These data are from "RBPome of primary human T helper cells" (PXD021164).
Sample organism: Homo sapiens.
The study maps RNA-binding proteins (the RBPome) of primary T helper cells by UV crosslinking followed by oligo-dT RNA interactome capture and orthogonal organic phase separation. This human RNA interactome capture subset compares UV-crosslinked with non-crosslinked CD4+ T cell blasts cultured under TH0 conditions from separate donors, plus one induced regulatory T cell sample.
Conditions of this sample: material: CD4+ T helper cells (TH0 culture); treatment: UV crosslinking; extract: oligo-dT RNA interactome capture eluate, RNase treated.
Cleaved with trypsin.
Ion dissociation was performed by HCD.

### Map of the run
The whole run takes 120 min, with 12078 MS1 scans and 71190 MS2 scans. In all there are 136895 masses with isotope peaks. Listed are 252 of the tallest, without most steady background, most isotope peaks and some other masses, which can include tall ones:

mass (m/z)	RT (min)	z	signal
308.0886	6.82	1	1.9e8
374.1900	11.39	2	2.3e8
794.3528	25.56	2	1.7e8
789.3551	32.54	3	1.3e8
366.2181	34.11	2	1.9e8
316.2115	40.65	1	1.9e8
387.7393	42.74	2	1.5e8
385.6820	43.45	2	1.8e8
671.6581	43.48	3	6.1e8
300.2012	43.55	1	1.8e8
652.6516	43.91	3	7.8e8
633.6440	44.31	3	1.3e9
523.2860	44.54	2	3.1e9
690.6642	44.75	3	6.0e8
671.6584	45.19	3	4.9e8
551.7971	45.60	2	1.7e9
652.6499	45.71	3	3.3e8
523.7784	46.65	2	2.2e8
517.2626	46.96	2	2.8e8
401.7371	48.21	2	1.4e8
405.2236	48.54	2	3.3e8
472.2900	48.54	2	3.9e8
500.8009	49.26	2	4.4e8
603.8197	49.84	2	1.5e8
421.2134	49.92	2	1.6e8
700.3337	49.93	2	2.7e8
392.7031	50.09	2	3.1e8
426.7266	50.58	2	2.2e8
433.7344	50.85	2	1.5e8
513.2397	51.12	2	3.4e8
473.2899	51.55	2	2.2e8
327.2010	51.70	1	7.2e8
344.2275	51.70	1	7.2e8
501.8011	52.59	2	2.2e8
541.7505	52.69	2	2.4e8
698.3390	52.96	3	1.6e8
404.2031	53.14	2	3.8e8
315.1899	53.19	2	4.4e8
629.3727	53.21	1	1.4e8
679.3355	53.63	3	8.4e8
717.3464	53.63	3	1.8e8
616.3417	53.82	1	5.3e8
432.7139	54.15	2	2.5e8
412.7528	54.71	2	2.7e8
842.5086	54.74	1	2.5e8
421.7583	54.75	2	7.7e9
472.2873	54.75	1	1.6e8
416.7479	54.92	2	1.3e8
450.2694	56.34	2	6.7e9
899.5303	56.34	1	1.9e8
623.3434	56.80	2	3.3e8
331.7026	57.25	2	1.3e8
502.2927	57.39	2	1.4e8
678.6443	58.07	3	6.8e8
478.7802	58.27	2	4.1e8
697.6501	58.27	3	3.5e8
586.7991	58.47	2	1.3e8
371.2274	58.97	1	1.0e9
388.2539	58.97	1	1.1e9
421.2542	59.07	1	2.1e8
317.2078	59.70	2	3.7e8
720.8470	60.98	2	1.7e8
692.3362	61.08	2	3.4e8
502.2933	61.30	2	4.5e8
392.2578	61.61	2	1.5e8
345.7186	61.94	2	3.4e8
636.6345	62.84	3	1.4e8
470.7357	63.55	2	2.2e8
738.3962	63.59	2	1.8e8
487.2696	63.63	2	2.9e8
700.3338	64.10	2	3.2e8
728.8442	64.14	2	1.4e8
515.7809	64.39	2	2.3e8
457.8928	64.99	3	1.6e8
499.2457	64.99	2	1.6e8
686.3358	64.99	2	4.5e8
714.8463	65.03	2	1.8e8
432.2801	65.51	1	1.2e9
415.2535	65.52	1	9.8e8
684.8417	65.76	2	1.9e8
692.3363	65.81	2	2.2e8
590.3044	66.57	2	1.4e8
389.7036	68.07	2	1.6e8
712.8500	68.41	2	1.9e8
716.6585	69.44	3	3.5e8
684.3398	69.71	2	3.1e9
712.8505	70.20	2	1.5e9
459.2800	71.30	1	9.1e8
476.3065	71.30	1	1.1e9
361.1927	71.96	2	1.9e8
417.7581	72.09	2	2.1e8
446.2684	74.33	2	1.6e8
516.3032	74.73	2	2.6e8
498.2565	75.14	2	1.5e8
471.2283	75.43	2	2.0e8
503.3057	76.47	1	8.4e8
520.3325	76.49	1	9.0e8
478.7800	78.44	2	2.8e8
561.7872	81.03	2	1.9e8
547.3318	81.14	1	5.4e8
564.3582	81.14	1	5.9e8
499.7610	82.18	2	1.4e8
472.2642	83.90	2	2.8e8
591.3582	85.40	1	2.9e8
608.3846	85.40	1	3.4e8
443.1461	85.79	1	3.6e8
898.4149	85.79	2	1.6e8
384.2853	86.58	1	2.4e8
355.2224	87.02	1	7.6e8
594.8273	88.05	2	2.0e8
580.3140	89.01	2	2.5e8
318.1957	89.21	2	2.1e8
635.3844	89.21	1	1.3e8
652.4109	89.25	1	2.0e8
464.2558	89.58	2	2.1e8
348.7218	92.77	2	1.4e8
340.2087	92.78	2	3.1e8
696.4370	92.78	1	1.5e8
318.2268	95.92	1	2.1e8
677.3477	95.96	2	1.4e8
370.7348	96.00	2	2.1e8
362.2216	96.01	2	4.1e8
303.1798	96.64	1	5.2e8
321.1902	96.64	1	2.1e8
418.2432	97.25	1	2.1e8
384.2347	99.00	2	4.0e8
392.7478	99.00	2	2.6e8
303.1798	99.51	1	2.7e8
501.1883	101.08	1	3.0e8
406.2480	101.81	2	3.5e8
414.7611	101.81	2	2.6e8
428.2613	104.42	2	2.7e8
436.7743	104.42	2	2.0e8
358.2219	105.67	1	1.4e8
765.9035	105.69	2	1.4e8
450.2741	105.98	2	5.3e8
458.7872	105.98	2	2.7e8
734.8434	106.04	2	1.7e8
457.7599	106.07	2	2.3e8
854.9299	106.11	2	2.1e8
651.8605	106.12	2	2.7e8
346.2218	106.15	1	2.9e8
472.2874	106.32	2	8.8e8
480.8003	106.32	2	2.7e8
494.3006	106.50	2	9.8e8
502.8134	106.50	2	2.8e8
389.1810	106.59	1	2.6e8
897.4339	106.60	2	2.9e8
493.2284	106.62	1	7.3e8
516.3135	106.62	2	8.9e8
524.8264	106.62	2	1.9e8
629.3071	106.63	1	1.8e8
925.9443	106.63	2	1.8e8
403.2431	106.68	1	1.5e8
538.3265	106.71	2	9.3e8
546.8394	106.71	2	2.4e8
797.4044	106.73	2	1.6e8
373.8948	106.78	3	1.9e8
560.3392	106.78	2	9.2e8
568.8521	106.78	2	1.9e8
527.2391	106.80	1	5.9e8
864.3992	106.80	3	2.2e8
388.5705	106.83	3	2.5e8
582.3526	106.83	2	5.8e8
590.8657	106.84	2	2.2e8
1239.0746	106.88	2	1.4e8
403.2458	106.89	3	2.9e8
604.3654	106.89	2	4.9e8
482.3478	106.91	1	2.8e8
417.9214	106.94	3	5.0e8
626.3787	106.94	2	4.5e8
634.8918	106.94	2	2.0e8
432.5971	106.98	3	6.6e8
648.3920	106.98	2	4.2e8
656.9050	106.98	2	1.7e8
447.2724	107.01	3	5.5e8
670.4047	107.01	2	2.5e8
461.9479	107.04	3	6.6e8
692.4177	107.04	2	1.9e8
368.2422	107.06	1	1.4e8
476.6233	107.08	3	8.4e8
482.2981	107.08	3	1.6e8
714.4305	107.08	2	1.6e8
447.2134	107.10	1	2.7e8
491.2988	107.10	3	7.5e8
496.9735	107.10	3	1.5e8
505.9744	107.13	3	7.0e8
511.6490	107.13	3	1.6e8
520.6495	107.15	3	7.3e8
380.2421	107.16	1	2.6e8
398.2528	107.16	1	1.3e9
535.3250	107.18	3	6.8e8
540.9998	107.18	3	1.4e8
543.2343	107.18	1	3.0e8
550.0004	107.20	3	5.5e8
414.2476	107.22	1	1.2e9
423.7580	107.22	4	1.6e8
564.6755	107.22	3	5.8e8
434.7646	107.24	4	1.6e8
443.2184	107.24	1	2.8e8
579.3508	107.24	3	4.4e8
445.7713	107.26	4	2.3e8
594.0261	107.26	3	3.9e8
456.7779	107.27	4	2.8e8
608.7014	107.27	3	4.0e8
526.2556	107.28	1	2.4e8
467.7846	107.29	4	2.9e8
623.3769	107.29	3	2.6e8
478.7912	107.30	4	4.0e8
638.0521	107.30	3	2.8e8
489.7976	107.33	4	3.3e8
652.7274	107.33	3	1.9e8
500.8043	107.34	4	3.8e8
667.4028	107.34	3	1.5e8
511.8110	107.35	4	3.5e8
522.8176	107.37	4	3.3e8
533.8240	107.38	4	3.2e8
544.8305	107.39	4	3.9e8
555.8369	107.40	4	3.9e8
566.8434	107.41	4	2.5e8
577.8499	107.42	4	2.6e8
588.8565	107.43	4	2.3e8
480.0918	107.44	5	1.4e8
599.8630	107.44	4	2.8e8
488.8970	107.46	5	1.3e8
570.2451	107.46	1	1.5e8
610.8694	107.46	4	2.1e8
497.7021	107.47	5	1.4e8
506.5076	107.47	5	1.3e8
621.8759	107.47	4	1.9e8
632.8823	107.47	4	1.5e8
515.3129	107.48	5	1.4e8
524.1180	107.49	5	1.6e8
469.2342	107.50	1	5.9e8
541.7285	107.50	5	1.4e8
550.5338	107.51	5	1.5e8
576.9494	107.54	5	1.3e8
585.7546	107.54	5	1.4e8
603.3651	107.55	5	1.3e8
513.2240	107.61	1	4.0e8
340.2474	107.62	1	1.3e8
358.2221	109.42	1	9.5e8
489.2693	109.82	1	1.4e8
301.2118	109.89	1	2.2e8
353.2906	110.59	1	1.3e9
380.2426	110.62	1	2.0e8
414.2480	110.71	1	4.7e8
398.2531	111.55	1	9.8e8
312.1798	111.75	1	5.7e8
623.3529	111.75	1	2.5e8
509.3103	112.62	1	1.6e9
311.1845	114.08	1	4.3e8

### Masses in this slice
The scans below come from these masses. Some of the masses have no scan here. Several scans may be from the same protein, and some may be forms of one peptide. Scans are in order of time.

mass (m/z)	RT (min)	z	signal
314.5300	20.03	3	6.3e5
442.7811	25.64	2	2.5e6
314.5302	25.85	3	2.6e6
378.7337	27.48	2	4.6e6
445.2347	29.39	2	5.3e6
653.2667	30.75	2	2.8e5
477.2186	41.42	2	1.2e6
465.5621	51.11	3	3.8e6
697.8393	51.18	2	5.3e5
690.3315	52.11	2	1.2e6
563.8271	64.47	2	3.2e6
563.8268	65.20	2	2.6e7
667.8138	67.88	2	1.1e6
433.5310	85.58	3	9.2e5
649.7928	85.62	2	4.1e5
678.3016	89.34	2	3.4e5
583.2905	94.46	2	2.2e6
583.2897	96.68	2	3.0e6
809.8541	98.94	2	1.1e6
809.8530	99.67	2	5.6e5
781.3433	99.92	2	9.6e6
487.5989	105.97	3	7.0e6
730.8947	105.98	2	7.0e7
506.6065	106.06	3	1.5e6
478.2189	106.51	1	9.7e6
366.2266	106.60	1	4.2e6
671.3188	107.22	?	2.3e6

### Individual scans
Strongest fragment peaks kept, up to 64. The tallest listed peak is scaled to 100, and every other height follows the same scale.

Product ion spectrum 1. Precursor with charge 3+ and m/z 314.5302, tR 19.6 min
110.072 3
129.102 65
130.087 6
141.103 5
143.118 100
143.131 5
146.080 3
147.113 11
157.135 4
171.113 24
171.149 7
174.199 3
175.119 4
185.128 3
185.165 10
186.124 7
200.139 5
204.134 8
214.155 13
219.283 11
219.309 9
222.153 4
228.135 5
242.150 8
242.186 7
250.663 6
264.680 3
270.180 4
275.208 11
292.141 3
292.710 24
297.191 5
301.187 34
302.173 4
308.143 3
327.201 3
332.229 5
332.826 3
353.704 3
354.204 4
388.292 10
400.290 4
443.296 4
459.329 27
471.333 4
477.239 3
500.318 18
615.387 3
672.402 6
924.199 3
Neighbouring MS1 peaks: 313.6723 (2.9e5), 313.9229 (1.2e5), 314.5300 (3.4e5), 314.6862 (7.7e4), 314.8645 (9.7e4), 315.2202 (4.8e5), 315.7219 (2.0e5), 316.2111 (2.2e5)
Match: VAVATPAK(cam)K (0.70); anything else (0.30)
From: Nucleolin (NCL, P19338), if the peptide is right
Marked peaks: 147.113 [y1], 332.229 [y2], 500.318 [y4], 250.663 [y4++], 301.187 [y5++], 672.402 [y6], 171.113 [b2], 270.180 [b3], 129.102 [y1-H2O], 130.087 [y1-NH3], 242.150 [y4-NH3++], 143.118 [a2], 242.186 [a3]

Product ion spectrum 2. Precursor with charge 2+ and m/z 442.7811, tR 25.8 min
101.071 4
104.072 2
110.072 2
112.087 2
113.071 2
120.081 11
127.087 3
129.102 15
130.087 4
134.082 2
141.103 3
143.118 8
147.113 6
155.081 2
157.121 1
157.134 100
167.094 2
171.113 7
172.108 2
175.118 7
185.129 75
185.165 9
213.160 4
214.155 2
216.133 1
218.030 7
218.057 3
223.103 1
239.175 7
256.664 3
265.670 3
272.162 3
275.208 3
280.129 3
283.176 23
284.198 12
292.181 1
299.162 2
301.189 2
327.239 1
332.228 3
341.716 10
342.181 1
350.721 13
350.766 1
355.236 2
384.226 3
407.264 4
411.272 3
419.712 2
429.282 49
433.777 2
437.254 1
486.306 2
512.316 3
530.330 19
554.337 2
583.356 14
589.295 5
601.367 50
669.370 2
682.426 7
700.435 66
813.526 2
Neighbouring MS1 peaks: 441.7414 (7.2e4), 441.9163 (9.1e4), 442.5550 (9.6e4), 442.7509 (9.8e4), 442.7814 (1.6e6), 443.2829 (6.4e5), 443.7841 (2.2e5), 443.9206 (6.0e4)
Match: ALVATPGKK (0.99)
From: Nucleolin (NCL, P19338)
Marked peaks: 147.113 [y1], 275.208 [y2], 332.228 [y3], 429.282 [y4], 530.330 [y5], 265.670 [y5++], 601.367 [y6], 301.189 [y6++], 700.435 [y7], 350.721 [y7++], 813.526 [y8], 407.264 [y8++], 185.129 [b2], 284.198 [b3], 355.236 [b4], 129.102 [y1-H2O], 130.087 [y1-NH3], 411.272 [y4-H2O], 512.316 [y5-H2O], 256.664 [y5-H2O++], 583.356 [y6-H2O], 292.181 [y6-H2O++], 682.426 [y7-H2O], 341.716 [y7-H2O++], 157.134 [a2], 327.239 [a4], 433.777 [p-H2O++], 127.087 [int. PG-CO], 143.118 [int. VA-CO], 155.081 [int. PG], 171.113 [int. VA], 185.165 [int. LV-CO], 213.160 [int. LV], 272.162 [int. VAT], 283.176 [int. PGK], 384.226 [int. TPGK]

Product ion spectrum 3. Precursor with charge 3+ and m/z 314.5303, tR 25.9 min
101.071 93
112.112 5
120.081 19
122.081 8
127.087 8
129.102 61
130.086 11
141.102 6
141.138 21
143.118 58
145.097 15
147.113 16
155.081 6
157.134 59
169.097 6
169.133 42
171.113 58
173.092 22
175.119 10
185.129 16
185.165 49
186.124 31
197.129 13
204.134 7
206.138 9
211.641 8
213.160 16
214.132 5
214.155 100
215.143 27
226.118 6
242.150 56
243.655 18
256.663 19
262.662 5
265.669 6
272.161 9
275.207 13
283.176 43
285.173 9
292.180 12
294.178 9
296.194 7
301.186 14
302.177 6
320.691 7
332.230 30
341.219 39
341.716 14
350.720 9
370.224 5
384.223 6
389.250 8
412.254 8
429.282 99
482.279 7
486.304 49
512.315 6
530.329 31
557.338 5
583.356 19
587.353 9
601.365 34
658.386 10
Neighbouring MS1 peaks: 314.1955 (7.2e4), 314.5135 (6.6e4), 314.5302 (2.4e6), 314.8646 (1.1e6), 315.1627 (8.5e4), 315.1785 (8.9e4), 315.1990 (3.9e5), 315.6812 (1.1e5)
Against scan 2, the neutral mass is about 57.02 Da heavier. The peaks in common include scan 2's y2, y3, y4, y5, y5++, y6, y6++ and y7++. Shifted by that mass: that scan's b2 to 242.150, b3 to 341.219, b4 to 412.254.
Match: (cam)-ALVATPGKK (0.70); anything else (0.30)
From: Nucleolin (NCL, P19338), if the peptide is right
Marked peaks: 147.113 [y1], 275.207 [y2], 332.230 [y3], 429.282 [y4], 215.143 [y4++], 530.329 [y5], 265.669 [y5++], 601.365 [y6], 301.186 [y6++], 350.720 [y7++], 242.150 [b2], 341.219 [b3], 412.254 [b4], 129.102 [y1-H2O], 130.086 [y1-NH3], 512.315 [y5-H2O], 256.663 [y5-H2O++], 583.356 [y6-H2O], 292.180 [y6-H2O++], 341.716 [y7-H2O++], 101.071 [a1], 214.155 [a2], 127.087 [int. PG-CO], 143.118 [int. VA-CO], 145.097 [int. AT-CO], 155.081 [int. PG], 171.113 [int. VA], 173.092 [int. AT], 185.165 [int. LV-CO], 186.124 [int. GK], 213.160 [int. LV], 272.161 [int. VAT], 283.176 [int. PGK], 384.223 [int. TPGK]

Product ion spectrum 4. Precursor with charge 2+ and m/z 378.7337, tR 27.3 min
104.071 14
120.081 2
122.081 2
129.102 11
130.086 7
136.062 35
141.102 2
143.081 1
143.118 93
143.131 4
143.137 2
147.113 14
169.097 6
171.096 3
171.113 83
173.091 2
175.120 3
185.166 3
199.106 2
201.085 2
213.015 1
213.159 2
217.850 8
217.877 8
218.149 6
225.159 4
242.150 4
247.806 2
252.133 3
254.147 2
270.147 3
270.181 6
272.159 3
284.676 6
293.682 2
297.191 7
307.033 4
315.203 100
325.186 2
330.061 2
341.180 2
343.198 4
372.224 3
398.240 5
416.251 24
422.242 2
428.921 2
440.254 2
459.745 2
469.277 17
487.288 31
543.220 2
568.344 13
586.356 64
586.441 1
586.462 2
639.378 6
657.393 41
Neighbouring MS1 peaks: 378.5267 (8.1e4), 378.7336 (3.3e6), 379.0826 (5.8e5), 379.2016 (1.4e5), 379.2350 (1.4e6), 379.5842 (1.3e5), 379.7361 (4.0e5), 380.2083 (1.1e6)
Match: VAVATPAK (0.99)
From: Nucleolin (NCL, P19338)
Marked peaks: 147.113 [y1], 218.149 [y2], 315.203 [y3], 416.251 [y4], 487.288 [y5], 586.356 [y6], 293.682 [y6++], 657.393 [y7], 171.113 [b2], 270.181 [b3], 129.102 [y1-H2O], 130.086 [y1-NH3], 297.191 [y3-H2O], 398.240 [y4-H2O], 469.277 [y5-H2O], 568.344 [y6-H2O], 284.676 [y6-H2O++], 639.378 [y7-H2O], 143.118 [a2], 141.102 [int. PA-CO], 169.097 [int. PA], 173.091 [int. AT], 199.106 [int. TP], 242.150 [int. AVA], 252.133 [int. ATP-H2O], 270.147 [int. ATP], 272.159 [int. VAT], 341.180 [int. ATPA], 343.198 [int. AVAT]

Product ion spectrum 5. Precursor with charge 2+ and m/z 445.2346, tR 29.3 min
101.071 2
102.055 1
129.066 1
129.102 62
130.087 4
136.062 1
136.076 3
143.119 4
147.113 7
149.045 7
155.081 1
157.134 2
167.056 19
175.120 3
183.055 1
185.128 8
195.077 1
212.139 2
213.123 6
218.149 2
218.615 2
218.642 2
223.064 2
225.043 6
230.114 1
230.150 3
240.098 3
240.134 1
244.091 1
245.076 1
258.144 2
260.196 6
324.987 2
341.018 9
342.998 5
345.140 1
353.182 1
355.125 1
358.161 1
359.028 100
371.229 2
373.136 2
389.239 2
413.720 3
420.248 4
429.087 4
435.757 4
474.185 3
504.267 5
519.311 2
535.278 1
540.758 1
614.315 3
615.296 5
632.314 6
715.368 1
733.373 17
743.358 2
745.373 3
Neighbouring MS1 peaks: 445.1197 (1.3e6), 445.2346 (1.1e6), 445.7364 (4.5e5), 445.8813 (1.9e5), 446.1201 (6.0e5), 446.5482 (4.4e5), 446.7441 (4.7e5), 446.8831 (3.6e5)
Match: (cam)-VTQDELK (0.85); anything else (0.15)
From: Nucleolin (NCL, P19338)
Marked peaks: 147.113 [y1], 260.196 [y2], 389.239 [y3], 504.267 [y4], 733.373 [y6], 258.144 [b2], 743.358 [b6], 130.087 [y1-NH3], 371.229 [y3-H2O], 614.315 [y5-H2O], 615.296 [y5-NH3], 715.368 [y6-H2O], 240.134 [b2-H2O], 129.102 [a1], 230.150 [a2], 345.140 [int. TQD], 355.125 [int. QDE-H2O], 358.161 [int. DEL], 373.136 [int. QDE], 474.185 [int. TQDE], 101.071 [imm(Q)], 102.055 [imm(E)]

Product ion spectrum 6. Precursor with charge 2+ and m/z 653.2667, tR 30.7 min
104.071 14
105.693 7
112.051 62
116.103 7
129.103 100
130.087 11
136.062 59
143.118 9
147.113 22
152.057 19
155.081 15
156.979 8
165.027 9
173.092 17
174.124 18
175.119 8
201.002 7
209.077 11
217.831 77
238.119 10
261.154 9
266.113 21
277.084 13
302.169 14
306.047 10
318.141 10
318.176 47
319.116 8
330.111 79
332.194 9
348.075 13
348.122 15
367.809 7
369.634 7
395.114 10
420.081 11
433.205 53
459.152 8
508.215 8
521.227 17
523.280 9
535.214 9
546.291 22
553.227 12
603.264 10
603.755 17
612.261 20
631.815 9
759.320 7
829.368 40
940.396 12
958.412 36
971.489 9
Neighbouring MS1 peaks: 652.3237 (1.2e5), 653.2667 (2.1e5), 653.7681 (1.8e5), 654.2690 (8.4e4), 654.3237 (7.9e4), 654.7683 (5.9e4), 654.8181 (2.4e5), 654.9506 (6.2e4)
Match: EAM(ox)ED(-h2o)GEIDGNK (0.70); EAM(ox)EDGE(-h2o)IDGNK (0.20)
From: Nucleolin (NCL, P19338)
Marked peaks for the first candidate: 147.113 [y1], 261.154 [y2], 318.176 [y3], 433.205 [y4], 546.291 [y5], 829.368 [y8], 958.412 [y9], 553.227 [y10++], 348.122 [b3], 129.103 [y1-H2O], 130.087 [y1-NH3], 940.396 [y9-H2O], 521.227 [y10-CH4SO++], 330.111 [b3-H2O], 459.152 [b4-H2O], 173.092 [a2]

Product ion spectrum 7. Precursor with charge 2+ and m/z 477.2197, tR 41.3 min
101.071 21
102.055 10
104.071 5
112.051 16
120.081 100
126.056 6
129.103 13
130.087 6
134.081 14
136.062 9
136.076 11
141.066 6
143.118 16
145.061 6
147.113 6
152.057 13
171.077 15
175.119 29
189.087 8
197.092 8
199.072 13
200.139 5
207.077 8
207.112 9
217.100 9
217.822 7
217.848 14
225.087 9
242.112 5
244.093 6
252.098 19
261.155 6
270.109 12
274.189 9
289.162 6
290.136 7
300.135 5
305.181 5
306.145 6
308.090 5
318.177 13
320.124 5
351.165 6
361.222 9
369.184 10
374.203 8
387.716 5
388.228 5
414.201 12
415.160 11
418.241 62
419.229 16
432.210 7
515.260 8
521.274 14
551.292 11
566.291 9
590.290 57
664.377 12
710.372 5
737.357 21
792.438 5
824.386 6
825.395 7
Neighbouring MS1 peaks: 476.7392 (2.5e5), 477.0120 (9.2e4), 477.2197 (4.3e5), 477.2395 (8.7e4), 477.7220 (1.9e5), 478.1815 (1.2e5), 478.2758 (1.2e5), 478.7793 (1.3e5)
Match: ESFD(cam)GSVR (0.90)
From: Nucleolin (NCL, P19338)
Marked peaks: 175.119 [y1], 274.189 [y2], 361.222 [y3], 418.241 [y4], 590.290 [y5], 737.357 [y6], 369.184 [y6++], 824.386 [y7], 199.072 [b2-H2O], 102.055 [a1], 189.087 [a2], 145.061 [int. GS], 320.124 [int. FD(cam)], 120.081 [imm(F)]

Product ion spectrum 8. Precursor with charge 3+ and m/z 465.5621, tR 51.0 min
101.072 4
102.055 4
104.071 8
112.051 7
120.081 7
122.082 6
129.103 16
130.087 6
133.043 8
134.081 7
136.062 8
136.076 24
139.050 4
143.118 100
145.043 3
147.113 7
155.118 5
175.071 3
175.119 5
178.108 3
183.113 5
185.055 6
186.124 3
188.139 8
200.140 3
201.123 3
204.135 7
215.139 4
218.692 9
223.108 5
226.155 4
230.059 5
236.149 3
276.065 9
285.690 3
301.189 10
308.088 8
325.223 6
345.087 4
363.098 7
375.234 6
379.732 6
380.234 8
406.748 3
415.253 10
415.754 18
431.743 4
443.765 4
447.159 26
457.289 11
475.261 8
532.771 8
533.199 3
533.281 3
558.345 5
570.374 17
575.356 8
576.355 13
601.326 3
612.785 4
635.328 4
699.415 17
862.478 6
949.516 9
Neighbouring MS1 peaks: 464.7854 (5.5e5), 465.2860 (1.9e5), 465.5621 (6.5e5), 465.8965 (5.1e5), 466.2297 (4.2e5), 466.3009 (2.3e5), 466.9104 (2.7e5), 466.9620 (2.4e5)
Match: (cam)-LC(cam)DSYEIRPGK (0.90)
From: Heterogeneous nuclear ribonucleoprotein R (HNRNPR, O43390)
Marked peaks: 147.113 [y1], 204.135 [y2], 301.189 [y3], 457.289 [y4], 570.374 [y5], 285.690 [y5++], 699.415 [y6], 862.478 [y7], 431.743 [y7++], 949.516 [y8], 475.261 [y8++], 532.771 [y9++], 612.785 [y10++], 533.199 [b4], 129.103 [y1-H2O], 130.087 [y1-NH3], 186.124 [y2-H2O], 143.118 [a1], 276.065 [int. C(cam)D], 345.087 [int. C(cam)DS-H2O], 363.098 [int. C(cam)DS], 102.055 [imm(E)], 133.043 [imm(C(cam))], 136.076 [imm(Y)]

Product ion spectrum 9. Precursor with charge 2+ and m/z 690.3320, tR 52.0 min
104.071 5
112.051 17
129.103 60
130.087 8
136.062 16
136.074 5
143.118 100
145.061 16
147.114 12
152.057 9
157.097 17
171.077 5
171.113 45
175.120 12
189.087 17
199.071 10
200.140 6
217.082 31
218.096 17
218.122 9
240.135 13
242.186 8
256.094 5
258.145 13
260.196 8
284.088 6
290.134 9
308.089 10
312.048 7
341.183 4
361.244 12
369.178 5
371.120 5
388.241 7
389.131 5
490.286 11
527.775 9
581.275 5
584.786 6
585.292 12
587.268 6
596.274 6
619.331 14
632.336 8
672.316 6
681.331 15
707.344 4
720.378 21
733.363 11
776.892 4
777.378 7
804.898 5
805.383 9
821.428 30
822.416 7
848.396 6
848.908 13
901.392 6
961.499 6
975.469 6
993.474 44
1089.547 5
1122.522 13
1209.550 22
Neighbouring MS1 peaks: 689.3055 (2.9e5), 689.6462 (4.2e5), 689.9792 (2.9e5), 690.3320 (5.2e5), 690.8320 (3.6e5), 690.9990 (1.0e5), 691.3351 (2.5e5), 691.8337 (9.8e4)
Match: GLSED(cam)TTEETLK (0.90)
From: Nucleolin (NCL, P19338)
Marked peaks: 147.114 [y1], 260.196 [y2], 361.244 [y3], 490.286 [y4], 619.331 [y5], 720.378 [y6], 821.428 [y7], 993.474 [y8], 1122.522 [y9], 1209.550 [y10], 171.113 [b2], 258.145 [b3], 129.103 [y1-H2O], 130.087 [y1-NH3], 242.186 [y2-H2O], 975.469 [y8-H2O], 596.274 [y10-H2O++], 240.135 [b3-H2O], 369.178 [b4-H2O], 143.118 [a2], 681.331 [p-H2O++], 189.087 [int. SE-CO], 199.071 [int. SE-H2O], 217.082 [int. SE], 371.120 [int. SED(cam)-H2O], 389.131 [int. SED(cam)]

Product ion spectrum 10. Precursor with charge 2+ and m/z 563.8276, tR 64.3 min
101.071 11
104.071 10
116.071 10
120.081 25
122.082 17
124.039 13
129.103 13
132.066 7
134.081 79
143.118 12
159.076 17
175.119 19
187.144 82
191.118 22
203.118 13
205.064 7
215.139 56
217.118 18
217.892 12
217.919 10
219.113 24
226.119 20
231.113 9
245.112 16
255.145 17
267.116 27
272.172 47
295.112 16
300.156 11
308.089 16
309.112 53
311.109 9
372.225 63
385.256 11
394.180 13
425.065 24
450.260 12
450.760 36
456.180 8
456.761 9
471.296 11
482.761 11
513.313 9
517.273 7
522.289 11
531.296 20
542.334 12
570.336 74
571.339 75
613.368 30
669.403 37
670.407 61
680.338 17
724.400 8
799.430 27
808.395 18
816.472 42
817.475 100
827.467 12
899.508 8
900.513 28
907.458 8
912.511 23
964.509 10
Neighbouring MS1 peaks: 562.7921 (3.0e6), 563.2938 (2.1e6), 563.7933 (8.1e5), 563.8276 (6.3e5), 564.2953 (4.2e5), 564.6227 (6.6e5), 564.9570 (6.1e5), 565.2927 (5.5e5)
Match: TLIE(cam)AGLPQK (0.90)
From: Heterogeneous nuclear ribonucleoprotein R (HNRNPR, O43390)
Marked peaks: 372.225 [y3], 542.334 [y5], 613.368 [y6], 799.430 [y7], 912.511 [y8], 456.761 [y8++], 215.139 [b2], 129.103 [y1-H2O], 187.144 [a2], 101.071 [imm(Q)]

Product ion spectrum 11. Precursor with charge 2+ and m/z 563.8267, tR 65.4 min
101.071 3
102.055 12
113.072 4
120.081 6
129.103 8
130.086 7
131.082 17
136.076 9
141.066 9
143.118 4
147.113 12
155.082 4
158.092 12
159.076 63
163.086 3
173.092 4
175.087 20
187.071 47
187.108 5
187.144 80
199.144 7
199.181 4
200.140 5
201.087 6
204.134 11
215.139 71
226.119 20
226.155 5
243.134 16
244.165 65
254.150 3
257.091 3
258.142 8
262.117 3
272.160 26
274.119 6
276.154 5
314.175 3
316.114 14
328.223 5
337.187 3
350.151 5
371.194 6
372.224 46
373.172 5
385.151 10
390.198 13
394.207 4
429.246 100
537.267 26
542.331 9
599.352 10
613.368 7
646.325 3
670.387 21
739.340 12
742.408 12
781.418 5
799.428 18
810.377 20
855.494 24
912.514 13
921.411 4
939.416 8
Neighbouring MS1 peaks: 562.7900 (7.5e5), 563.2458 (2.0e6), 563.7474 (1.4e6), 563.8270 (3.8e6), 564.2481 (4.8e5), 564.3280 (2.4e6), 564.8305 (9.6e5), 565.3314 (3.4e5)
Match: no peptide assigned

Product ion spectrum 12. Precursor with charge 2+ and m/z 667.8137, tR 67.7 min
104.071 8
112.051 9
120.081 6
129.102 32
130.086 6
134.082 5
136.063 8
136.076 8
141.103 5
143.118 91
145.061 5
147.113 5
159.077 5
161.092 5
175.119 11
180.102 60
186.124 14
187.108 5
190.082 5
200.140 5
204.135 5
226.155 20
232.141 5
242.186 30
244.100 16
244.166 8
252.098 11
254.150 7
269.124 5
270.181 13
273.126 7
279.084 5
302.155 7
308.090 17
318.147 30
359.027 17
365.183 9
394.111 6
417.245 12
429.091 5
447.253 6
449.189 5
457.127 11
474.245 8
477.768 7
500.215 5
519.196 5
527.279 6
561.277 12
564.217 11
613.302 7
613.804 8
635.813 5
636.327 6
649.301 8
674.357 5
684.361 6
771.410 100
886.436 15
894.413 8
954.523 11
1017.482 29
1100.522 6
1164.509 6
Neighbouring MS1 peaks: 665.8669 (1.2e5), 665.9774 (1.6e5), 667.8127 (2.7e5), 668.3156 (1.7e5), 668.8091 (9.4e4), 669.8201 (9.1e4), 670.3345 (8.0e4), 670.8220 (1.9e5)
Match: (cam)-LM(ox)MDPLSGQNR (0.85); anything else (0.15)
From: Heterogeneous nuclear ribonucleoprotein R (HNRNPR, O43390)
Marked peaks: 175.119 [y1], 474.245 [y4], 561.277 [y5], 674.357 [y6], 771.410 [y7], 886.436 [y8], 1017.482 [y9], 1164.509 [y10], 318.147 [b2], 449.189 [b3], 564.217 [b4], 1100.522 [y10-CH4SO], 254.150 [b2-CH4SO], 500.215 [b4-CH4SO], 143.118 [a1], 635.813 [p-CH4SO++], 394.111 [int. M(ox)MD]

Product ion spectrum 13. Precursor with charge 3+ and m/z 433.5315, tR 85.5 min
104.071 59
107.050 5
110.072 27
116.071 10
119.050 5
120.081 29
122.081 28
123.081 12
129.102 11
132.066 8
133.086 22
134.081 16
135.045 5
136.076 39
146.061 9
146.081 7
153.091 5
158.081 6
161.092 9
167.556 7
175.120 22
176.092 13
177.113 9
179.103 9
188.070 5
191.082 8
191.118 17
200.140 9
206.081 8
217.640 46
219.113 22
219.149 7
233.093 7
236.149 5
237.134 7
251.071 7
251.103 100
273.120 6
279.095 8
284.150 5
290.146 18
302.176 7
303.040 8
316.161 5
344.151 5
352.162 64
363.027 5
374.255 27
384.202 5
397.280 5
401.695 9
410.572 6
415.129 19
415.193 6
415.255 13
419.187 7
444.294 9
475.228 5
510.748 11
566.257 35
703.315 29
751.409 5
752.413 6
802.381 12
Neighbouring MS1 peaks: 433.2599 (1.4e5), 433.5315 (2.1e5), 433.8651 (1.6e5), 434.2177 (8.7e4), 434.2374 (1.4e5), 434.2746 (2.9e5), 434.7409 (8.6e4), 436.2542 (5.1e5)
Match: DYAFVHFEDR (0.99)
From: Heterogeneous nuclear ribonucleoprotein R (HNRNPR, O43390)
Marked peaks: 175.120 [y1], 290.146 [y2], 419.187 [y3], 566.257 [y4], 703.315 [y5], 352.162 [y5++], 802.381 [y6], 401.695 [y6++], 475.228 [y7++], 510.748 [y8++], 279.095 [b2], 273.120 [y2-NH3], 251.103 [a2], 191.118 [int. AF-CO], 219.113 [int. AF], 237.134 [int. VH], 384.202 [int. FVH], 110.072 [imm(H)], 120.081 [imm(F)], 136.076 [imm(Y)]

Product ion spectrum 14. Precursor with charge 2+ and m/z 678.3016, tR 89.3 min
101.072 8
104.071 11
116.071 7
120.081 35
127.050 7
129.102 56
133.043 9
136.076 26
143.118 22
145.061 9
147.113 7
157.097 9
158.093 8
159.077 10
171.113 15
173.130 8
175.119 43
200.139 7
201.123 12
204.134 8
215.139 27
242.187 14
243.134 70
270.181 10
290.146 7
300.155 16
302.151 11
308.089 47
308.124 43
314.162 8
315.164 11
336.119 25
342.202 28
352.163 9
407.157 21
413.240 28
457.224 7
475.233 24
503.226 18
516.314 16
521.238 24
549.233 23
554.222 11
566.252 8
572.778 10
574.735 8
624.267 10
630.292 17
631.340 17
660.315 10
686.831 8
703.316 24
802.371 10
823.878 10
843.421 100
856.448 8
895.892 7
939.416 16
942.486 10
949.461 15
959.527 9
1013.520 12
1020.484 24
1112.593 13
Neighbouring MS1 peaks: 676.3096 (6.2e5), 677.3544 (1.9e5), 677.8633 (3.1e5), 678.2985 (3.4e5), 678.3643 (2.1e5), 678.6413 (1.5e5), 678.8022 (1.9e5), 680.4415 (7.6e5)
Match: D(cam)YAFVHFEDR (0.40); (cam)-DYAFVHFEDR (0.30); anything else (0.30)
From: Heterogeneous nuclear ribonucleoprotein R (HNRNPR, O43390), if the peptide is right
Marked peaks for the first candidate: 175.119 [y1], 290.146 [y2], 566.252 [y4], 703.316 [y5], 352.163 [y5++], 802.371 [y6], 949.461 [y7], 475.233 [y7++], 1020.484 [y8], 336.119 [b2], 407.157 [b3], 554.222 [b4], 158.093 [y1-NH3], 549.233 [y4-NH3], 145.061 [a1], 308.124 [a2], 120.081 [imm(F)], 136.076 [imm(Y)]

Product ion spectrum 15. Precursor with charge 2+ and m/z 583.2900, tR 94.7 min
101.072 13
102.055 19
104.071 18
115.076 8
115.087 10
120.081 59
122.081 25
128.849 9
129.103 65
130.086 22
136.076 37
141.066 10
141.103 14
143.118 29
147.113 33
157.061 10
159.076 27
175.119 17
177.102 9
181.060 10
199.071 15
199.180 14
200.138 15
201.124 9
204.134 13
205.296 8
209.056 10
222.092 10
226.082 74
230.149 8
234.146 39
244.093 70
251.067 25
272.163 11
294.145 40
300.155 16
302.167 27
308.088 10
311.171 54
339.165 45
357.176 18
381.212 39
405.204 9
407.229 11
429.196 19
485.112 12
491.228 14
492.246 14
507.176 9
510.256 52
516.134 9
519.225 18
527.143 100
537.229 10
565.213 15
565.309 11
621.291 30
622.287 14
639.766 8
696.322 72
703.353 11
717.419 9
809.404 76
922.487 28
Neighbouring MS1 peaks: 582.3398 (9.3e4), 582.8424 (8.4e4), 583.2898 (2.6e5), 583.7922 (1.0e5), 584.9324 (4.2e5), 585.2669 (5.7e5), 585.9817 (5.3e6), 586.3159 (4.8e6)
Match: ENILE(cam)EFSK (0.75); anything else (0.25)
From: Heterogeneous nuclear ribonucleoprotein R (HNRNPR, O43390), if the peptide is right
Marked peaks: 147.113 [y1], 234.146 [y2], 381.212 [y3], 510.256 [y4], 696.322 [y5], 809.404 [y6], 405.204 [y6++], 922.487 [y7], 244.093 [b2], 357.176 [b3], 129.103 [y1-H2O], 130.086 [y1-NH3], 492.246 [y4-H2O], 226.082 [b2-H2O], 339.165 [b3-H2O], 102.055 [a1], 272.163 [int. LE(cam)-CO], 300.155 [int. LE(cam)], 429.196 [int. LE(cam)E], 120.081 [imm(F)]

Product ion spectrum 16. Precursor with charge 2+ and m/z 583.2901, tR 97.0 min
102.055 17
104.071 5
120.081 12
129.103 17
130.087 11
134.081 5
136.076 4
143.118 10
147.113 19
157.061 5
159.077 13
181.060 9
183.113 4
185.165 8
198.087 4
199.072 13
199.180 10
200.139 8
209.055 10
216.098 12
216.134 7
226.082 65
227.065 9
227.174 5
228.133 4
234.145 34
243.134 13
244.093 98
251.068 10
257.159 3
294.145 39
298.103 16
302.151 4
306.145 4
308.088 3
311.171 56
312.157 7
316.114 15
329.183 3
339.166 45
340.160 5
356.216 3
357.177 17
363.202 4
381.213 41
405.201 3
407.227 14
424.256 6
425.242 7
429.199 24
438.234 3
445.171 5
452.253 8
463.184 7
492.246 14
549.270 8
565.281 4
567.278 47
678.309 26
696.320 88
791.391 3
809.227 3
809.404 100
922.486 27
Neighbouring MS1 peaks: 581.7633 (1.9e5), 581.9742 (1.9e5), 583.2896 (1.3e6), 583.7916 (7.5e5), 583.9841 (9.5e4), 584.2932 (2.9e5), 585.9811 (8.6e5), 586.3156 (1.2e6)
Match: ENILEE(cam)FSK (0.75); anything else (0.25)
From: Heterogeneous nuclear ribonucleoprotein R (HNRNPR, O43390), if the peptide is right
Marked peaks: 147.113 [y1], 234.145 [y2], 381.213 [y3], 567.278 [y4], 696.320 [y5], 809.404 [y6], 405.201 [y6++], 922.486 [y7], 244.093 [b2], 357.177 [b3], 129.103 [y1-H2O], 130.087 [y1-NH3], 216.134 [y2-H2O], 363.202 [y3-H2O], 549.270 [y4-H2O], 678.309 [y5-H2O], 791.391 [y6-H2O], 226.082 [b2-H2O], 227.065 [b2-NH3], 339.166 [b3-H2O], 452.253 [b4-H2O], 102.055 [a1], 216.098 [a2], 329.183 [a3], 199.180 [int. IL-CO], 200.139 [int. NI-CO], 227.174 [int. IL], 228.133 [int. NI], 243.134 [int. LE], 298.103 [int. EE(cam)-H2O], 316.114 [int. EE(cam)], 356.216 [int. ILE], 429.199 [int. LEE(cam)], 445.171 [int. EE(cam)F-H2O], 463.184 [int. EE(cam)F], 120.081 [imm(F)]

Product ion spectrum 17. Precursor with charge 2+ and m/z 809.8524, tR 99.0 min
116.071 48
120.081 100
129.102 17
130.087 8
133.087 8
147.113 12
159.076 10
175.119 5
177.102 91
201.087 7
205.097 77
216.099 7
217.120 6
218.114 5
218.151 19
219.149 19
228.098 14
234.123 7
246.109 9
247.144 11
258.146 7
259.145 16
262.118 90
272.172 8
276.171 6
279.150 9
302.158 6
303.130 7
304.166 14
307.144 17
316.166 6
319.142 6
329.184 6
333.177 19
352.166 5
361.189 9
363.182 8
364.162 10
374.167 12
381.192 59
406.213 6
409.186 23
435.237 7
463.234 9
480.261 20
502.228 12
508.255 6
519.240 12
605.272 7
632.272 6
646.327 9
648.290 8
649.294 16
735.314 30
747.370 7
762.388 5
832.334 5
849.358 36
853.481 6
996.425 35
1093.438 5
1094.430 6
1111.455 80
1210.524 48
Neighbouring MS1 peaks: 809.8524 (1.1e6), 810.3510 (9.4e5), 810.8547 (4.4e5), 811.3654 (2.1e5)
Match: GFGFVDFNSEE(cam)DAK (0.85); anything else (0.15)
From: Nucleolin (NCL, P19338)
Marked peaks: 147.113 [y1], 218.151 [y2], 333.177 [y3], 519.240 [y4], 648.290 [y5], 735.314 [y6], 849.358 [y7], 996.425 [y8], 1111.455 [y9], 1210.524 [y10], 205.097 [b2], 262.118 [b3], 409.186 [b4], 508.255 [b5], 129.102 [y1-H2O], 130.087 [y1-NH3], 832.334 [y7-NH3], 1093.438 [y9-H2O], 1094.430 [y9-NH3], 605.272 [b6-H2O], 177.102 [a2], 234.123 [a3], 381.192 [a4], 480.261 [a5], 219.149 [int. FV-CO], 247.144 [int. FV], 304.166 [int. GFV], 352.166 [int. FGF], 120.081 [imm(F)]

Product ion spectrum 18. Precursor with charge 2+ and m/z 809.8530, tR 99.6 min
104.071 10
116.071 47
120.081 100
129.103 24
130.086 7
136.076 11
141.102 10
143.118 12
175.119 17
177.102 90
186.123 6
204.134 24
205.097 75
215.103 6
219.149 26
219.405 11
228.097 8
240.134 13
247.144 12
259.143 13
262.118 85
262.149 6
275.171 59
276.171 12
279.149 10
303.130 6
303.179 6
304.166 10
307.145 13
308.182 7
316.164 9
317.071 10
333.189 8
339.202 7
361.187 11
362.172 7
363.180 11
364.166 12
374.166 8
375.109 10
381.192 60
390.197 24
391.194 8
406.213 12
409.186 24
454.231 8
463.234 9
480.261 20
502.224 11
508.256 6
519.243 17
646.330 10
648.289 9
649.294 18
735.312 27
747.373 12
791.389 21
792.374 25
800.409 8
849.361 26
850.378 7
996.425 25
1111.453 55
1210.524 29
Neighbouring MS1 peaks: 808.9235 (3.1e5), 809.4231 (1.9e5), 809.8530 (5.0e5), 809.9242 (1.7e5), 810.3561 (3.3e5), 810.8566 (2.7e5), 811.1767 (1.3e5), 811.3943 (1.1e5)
Match: no confident match

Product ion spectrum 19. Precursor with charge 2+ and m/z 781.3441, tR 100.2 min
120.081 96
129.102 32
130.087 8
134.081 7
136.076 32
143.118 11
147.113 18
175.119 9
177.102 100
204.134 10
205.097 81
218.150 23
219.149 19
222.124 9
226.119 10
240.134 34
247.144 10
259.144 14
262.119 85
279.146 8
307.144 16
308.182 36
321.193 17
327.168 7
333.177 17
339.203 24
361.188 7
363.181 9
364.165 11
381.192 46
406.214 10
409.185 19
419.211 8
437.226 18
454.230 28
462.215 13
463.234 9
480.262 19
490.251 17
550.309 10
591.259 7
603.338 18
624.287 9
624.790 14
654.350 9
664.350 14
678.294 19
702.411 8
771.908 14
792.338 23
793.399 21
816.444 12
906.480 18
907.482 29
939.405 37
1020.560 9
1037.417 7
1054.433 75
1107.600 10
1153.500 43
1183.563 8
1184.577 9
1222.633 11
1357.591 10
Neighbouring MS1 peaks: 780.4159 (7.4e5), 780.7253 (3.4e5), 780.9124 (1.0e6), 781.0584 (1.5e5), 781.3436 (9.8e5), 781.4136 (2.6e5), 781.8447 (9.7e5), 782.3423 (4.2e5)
Relative to scan 17, this peptide measures about 57.02 Da lighter. Shared peaks include that scan's b2, b3, b4, y1, y2 and y3. Moved by the same mass: that scan's y4 to 462.215, y5 to 591.259, y6 to 678.294, y7 to 792.338, y8 to 939.405.
Match: GFGFVDFNSEEDAK (0.99)
From: Nucleolin (NCL, P19338)
Marked peaks: 147.113 [y1], 218.150 [y2], 333.177 [y3], 462.215 [y4], 591.259 [y5], 678.294 [y6], 792.338 [y7], 939.405 [y8], 1054.433 [y9], 1153.500 [y10], 1357.591 [y12], 205.097 [b2], 262.119 [b3], 409.185 [b4], 129.102 [y1-H2O], 130.087 [y1-NH3], 177.102 [a2], 381.192 [a4], 219.149 [int. FV-CO], 247.144 [int. FV], 120.081 [imm(F)]

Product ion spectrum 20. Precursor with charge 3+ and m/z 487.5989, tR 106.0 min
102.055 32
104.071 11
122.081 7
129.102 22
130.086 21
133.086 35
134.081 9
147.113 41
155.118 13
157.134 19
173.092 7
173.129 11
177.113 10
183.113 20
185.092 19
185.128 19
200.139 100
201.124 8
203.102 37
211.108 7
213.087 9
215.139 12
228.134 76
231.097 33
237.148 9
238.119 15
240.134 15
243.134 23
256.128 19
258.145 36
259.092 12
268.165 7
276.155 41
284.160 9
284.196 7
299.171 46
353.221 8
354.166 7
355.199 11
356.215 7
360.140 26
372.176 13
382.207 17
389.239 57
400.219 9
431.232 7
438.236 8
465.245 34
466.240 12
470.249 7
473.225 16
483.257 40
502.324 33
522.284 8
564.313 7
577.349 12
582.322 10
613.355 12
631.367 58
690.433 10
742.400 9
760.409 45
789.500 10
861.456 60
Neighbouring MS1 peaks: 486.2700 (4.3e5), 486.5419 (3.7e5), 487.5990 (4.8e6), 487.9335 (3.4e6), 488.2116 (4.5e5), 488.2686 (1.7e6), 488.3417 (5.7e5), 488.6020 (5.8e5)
Match: NLATTVTEEILEK (0.99)
From: Heterogeneous nuclear ribonucleoprotein R (HNRNPR, O43390)
Marked peaks: 147.113 [y1], 276.155 [y2], 389.239 [y3], 502.324 [y4], 631.367 [y5], 760.409 [y6], 861.456 [y7], 431.232 [y7++], 228.134 [b2], 299.171 [b3], 400.219 [b4], 129.102 [y1-H2O], 130.086 [y1-NH3], 258.145 [y2-H2O], 613.355 [y5-H2O], 742.400 [y6-H2O], 522.284 [y9-H2O++], 211.108 [b2-NH3], 382.207 [b4-H2O], 483.257 [b5-H2O], 582.322 [b6-H2O], 200.139 [a2], 157.134 [int. LA-CO], 173.092 [int. AT], 173.129 [int. TV-CO], 183.113 [int. TV-H2O], 185.092 [int. TT-H2O], 185.128 [int. LA], 201.124 [int. TV], 203.102 [int. TT], 213.087 [int. TE-H2O], 215.139 [int. EI-CO], 231.097 [int. TE], 243.134 [int. EI], 259.092 [int. EE], 354.166 [int. EEI-H2O], 356.215 [int. EIL], 360.140 [int. TEE], 372.176 [int. EEI], 473.225 [int. TEEI], 102.055 [imm(E)]

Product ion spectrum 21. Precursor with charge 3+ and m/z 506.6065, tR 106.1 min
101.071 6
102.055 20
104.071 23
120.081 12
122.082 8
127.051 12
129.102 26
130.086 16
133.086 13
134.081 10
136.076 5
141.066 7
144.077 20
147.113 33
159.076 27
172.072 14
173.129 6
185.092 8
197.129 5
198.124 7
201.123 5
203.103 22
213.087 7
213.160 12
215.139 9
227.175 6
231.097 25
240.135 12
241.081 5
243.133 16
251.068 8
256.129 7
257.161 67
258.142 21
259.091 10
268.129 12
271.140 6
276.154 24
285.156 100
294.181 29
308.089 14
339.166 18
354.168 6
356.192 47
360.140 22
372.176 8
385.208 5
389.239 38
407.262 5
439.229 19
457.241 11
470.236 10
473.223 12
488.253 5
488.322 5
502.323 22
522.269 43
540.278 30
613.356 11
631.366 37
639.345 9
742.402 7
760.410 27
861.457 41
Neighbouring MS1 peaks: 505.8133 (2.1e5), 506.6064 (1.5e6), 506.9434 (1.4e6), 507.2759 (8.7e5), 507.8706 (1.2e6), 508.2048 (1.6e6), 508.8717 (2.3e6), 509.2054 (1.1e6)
Against scan 20, this peptide measures about 57.02 Da heavier. Shared peaks include that scan's y1, y2, y3, y4, y5, y6 and y7. Shifted by that mass: that scan's b2 to 285.156, b3 to 356.192, b4 to 457.241.
Match: (cam)-NLATTVTEEILEK (0.90)
From: Heterogeneous nuclear ribonucleoprotein R (HNRNPR, O43390)
Marked peaks: 147.113 [y1], 276.154 [y2], 389.239 [y3], 502.323 [y4], 631.366 [y5], 760.410 [y6], 861.457 [y7], 172.072 [b1], 285.156 [b2], 356.192 [b3], 457.241 [b4], 129.102 [y1-H2O], 130.086 [y1-NH3], 258.142 [y2-H2O], 613.356 [y5-H2O], 742.402 [y6-H2O], 268.129 [b2-NH3], 339.166 [b3-NH3], 439.229 [b4-H2O], 540.278 [b5-H2O], 639.345 [b6-H2O], 144.077 [a1], 257.161 [a2], 173.129 [int. TV-CO], 185.092 [int. TT-H2O], 201.123 [int. TV], 203.103 [int. TT], 213.087 [int. TE-H2O], 215.139 [int. EI-CO], 227.175 [int. IL], 231.097 [int. TE], 241.081 [int. EE-H2O], 243.133 [int. EI], 259.091 [int. EE], 354.168 [int. EEI-H2O], 360.140 [int. TEE], 372.176 [int. EEI], 473.223 [int. TEEI], 102.055 [imm(E)]

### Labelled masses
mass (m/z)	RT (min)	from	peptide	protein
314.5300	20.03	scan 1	VAVATPAK(cam)K (uncertain)	NCL, if the peptide is right
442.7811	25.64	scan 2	ALVATPGKK	NCL
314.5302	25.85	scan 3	(cam)-ALVATPGKK (uncertain)	NCL, if the peptide is right
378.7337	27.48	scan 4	VAVATPAK	NCL
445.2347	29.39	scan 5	(cam)-VTQDELK	NCL
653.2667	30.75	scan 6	EAM(ox)ED(-h2o)GEIDGNK (site uncertain)	NCL
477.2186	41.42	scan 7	ESFD(cam)GSVR	NCL
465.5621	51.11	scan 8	(cam)-LC(cam)DSYEIRPGK	HNRNPR
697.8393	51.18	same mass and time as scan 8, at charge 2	(cam)-LC(cam)DSYEIRPGK	HNRNPR
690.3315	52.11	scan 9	GLSED(cam)TTEETLK	NCL
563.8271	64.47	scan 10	TLIE(cam)AGLPQK	HNRNPR
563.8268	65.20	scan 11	not assigned	-
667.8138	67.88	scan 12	(cam)-LM(ox)MDPLSGQNR	HNRNPR
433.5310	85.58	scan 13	DYAFVHFEDR	HNRNPR
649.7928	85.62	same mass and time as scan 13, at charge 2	DYAFVHFEDR	HNRNPR
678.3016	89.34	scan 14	D(cam)YAFVHFEDR (only a guess)	HNRNPR, if the peptide is right
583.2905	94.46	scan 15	ENILE(cam)EFSK (uncertain)	HNRNPR, if the peptide is right
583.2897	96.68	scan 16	ENILEE(cam)FSK (uncertain)	HNRNPR, if the peptide is right
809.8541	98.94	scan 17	GFGFVDFNSEE(cam)DAK	NCL
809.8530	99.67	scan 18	not assigned	-
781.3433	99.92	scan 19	GFGFVDFNSEEDAK	NCL
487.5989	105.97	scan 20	NLATTVTEEILEK	HNRNPR
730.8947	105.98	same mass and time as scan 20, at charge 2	NLATTVTEEILEK	HNRNPR
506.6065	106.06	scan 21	(cam)-NLATTVTEEILEK	HNRNPR
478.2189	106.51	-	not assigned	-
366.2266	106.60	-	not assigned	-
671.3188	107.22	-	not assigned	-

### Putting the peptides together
- Scans 2, 4, 5, 6, 7, 9, 17 and 19: 7 peptides of Nucleolin (NCL, P19338). These scans cover residues 72-79, 117-125, 404-410, 578-597, 611-624 and 628-639 of its 710 residues. Scans 1 and 3 may belong here too.
- Scans 8, 10, 12, 13, 20 and 21: 5 peptides of Heterogeneous nuclear ribonucleoprotein R (HNRNPR, O43390). These scans cover residues 32-41, 196-206, 225-235, 347-359 and 375-384 of its 633 residues. Scans 14, 15 and 16 may belong here too.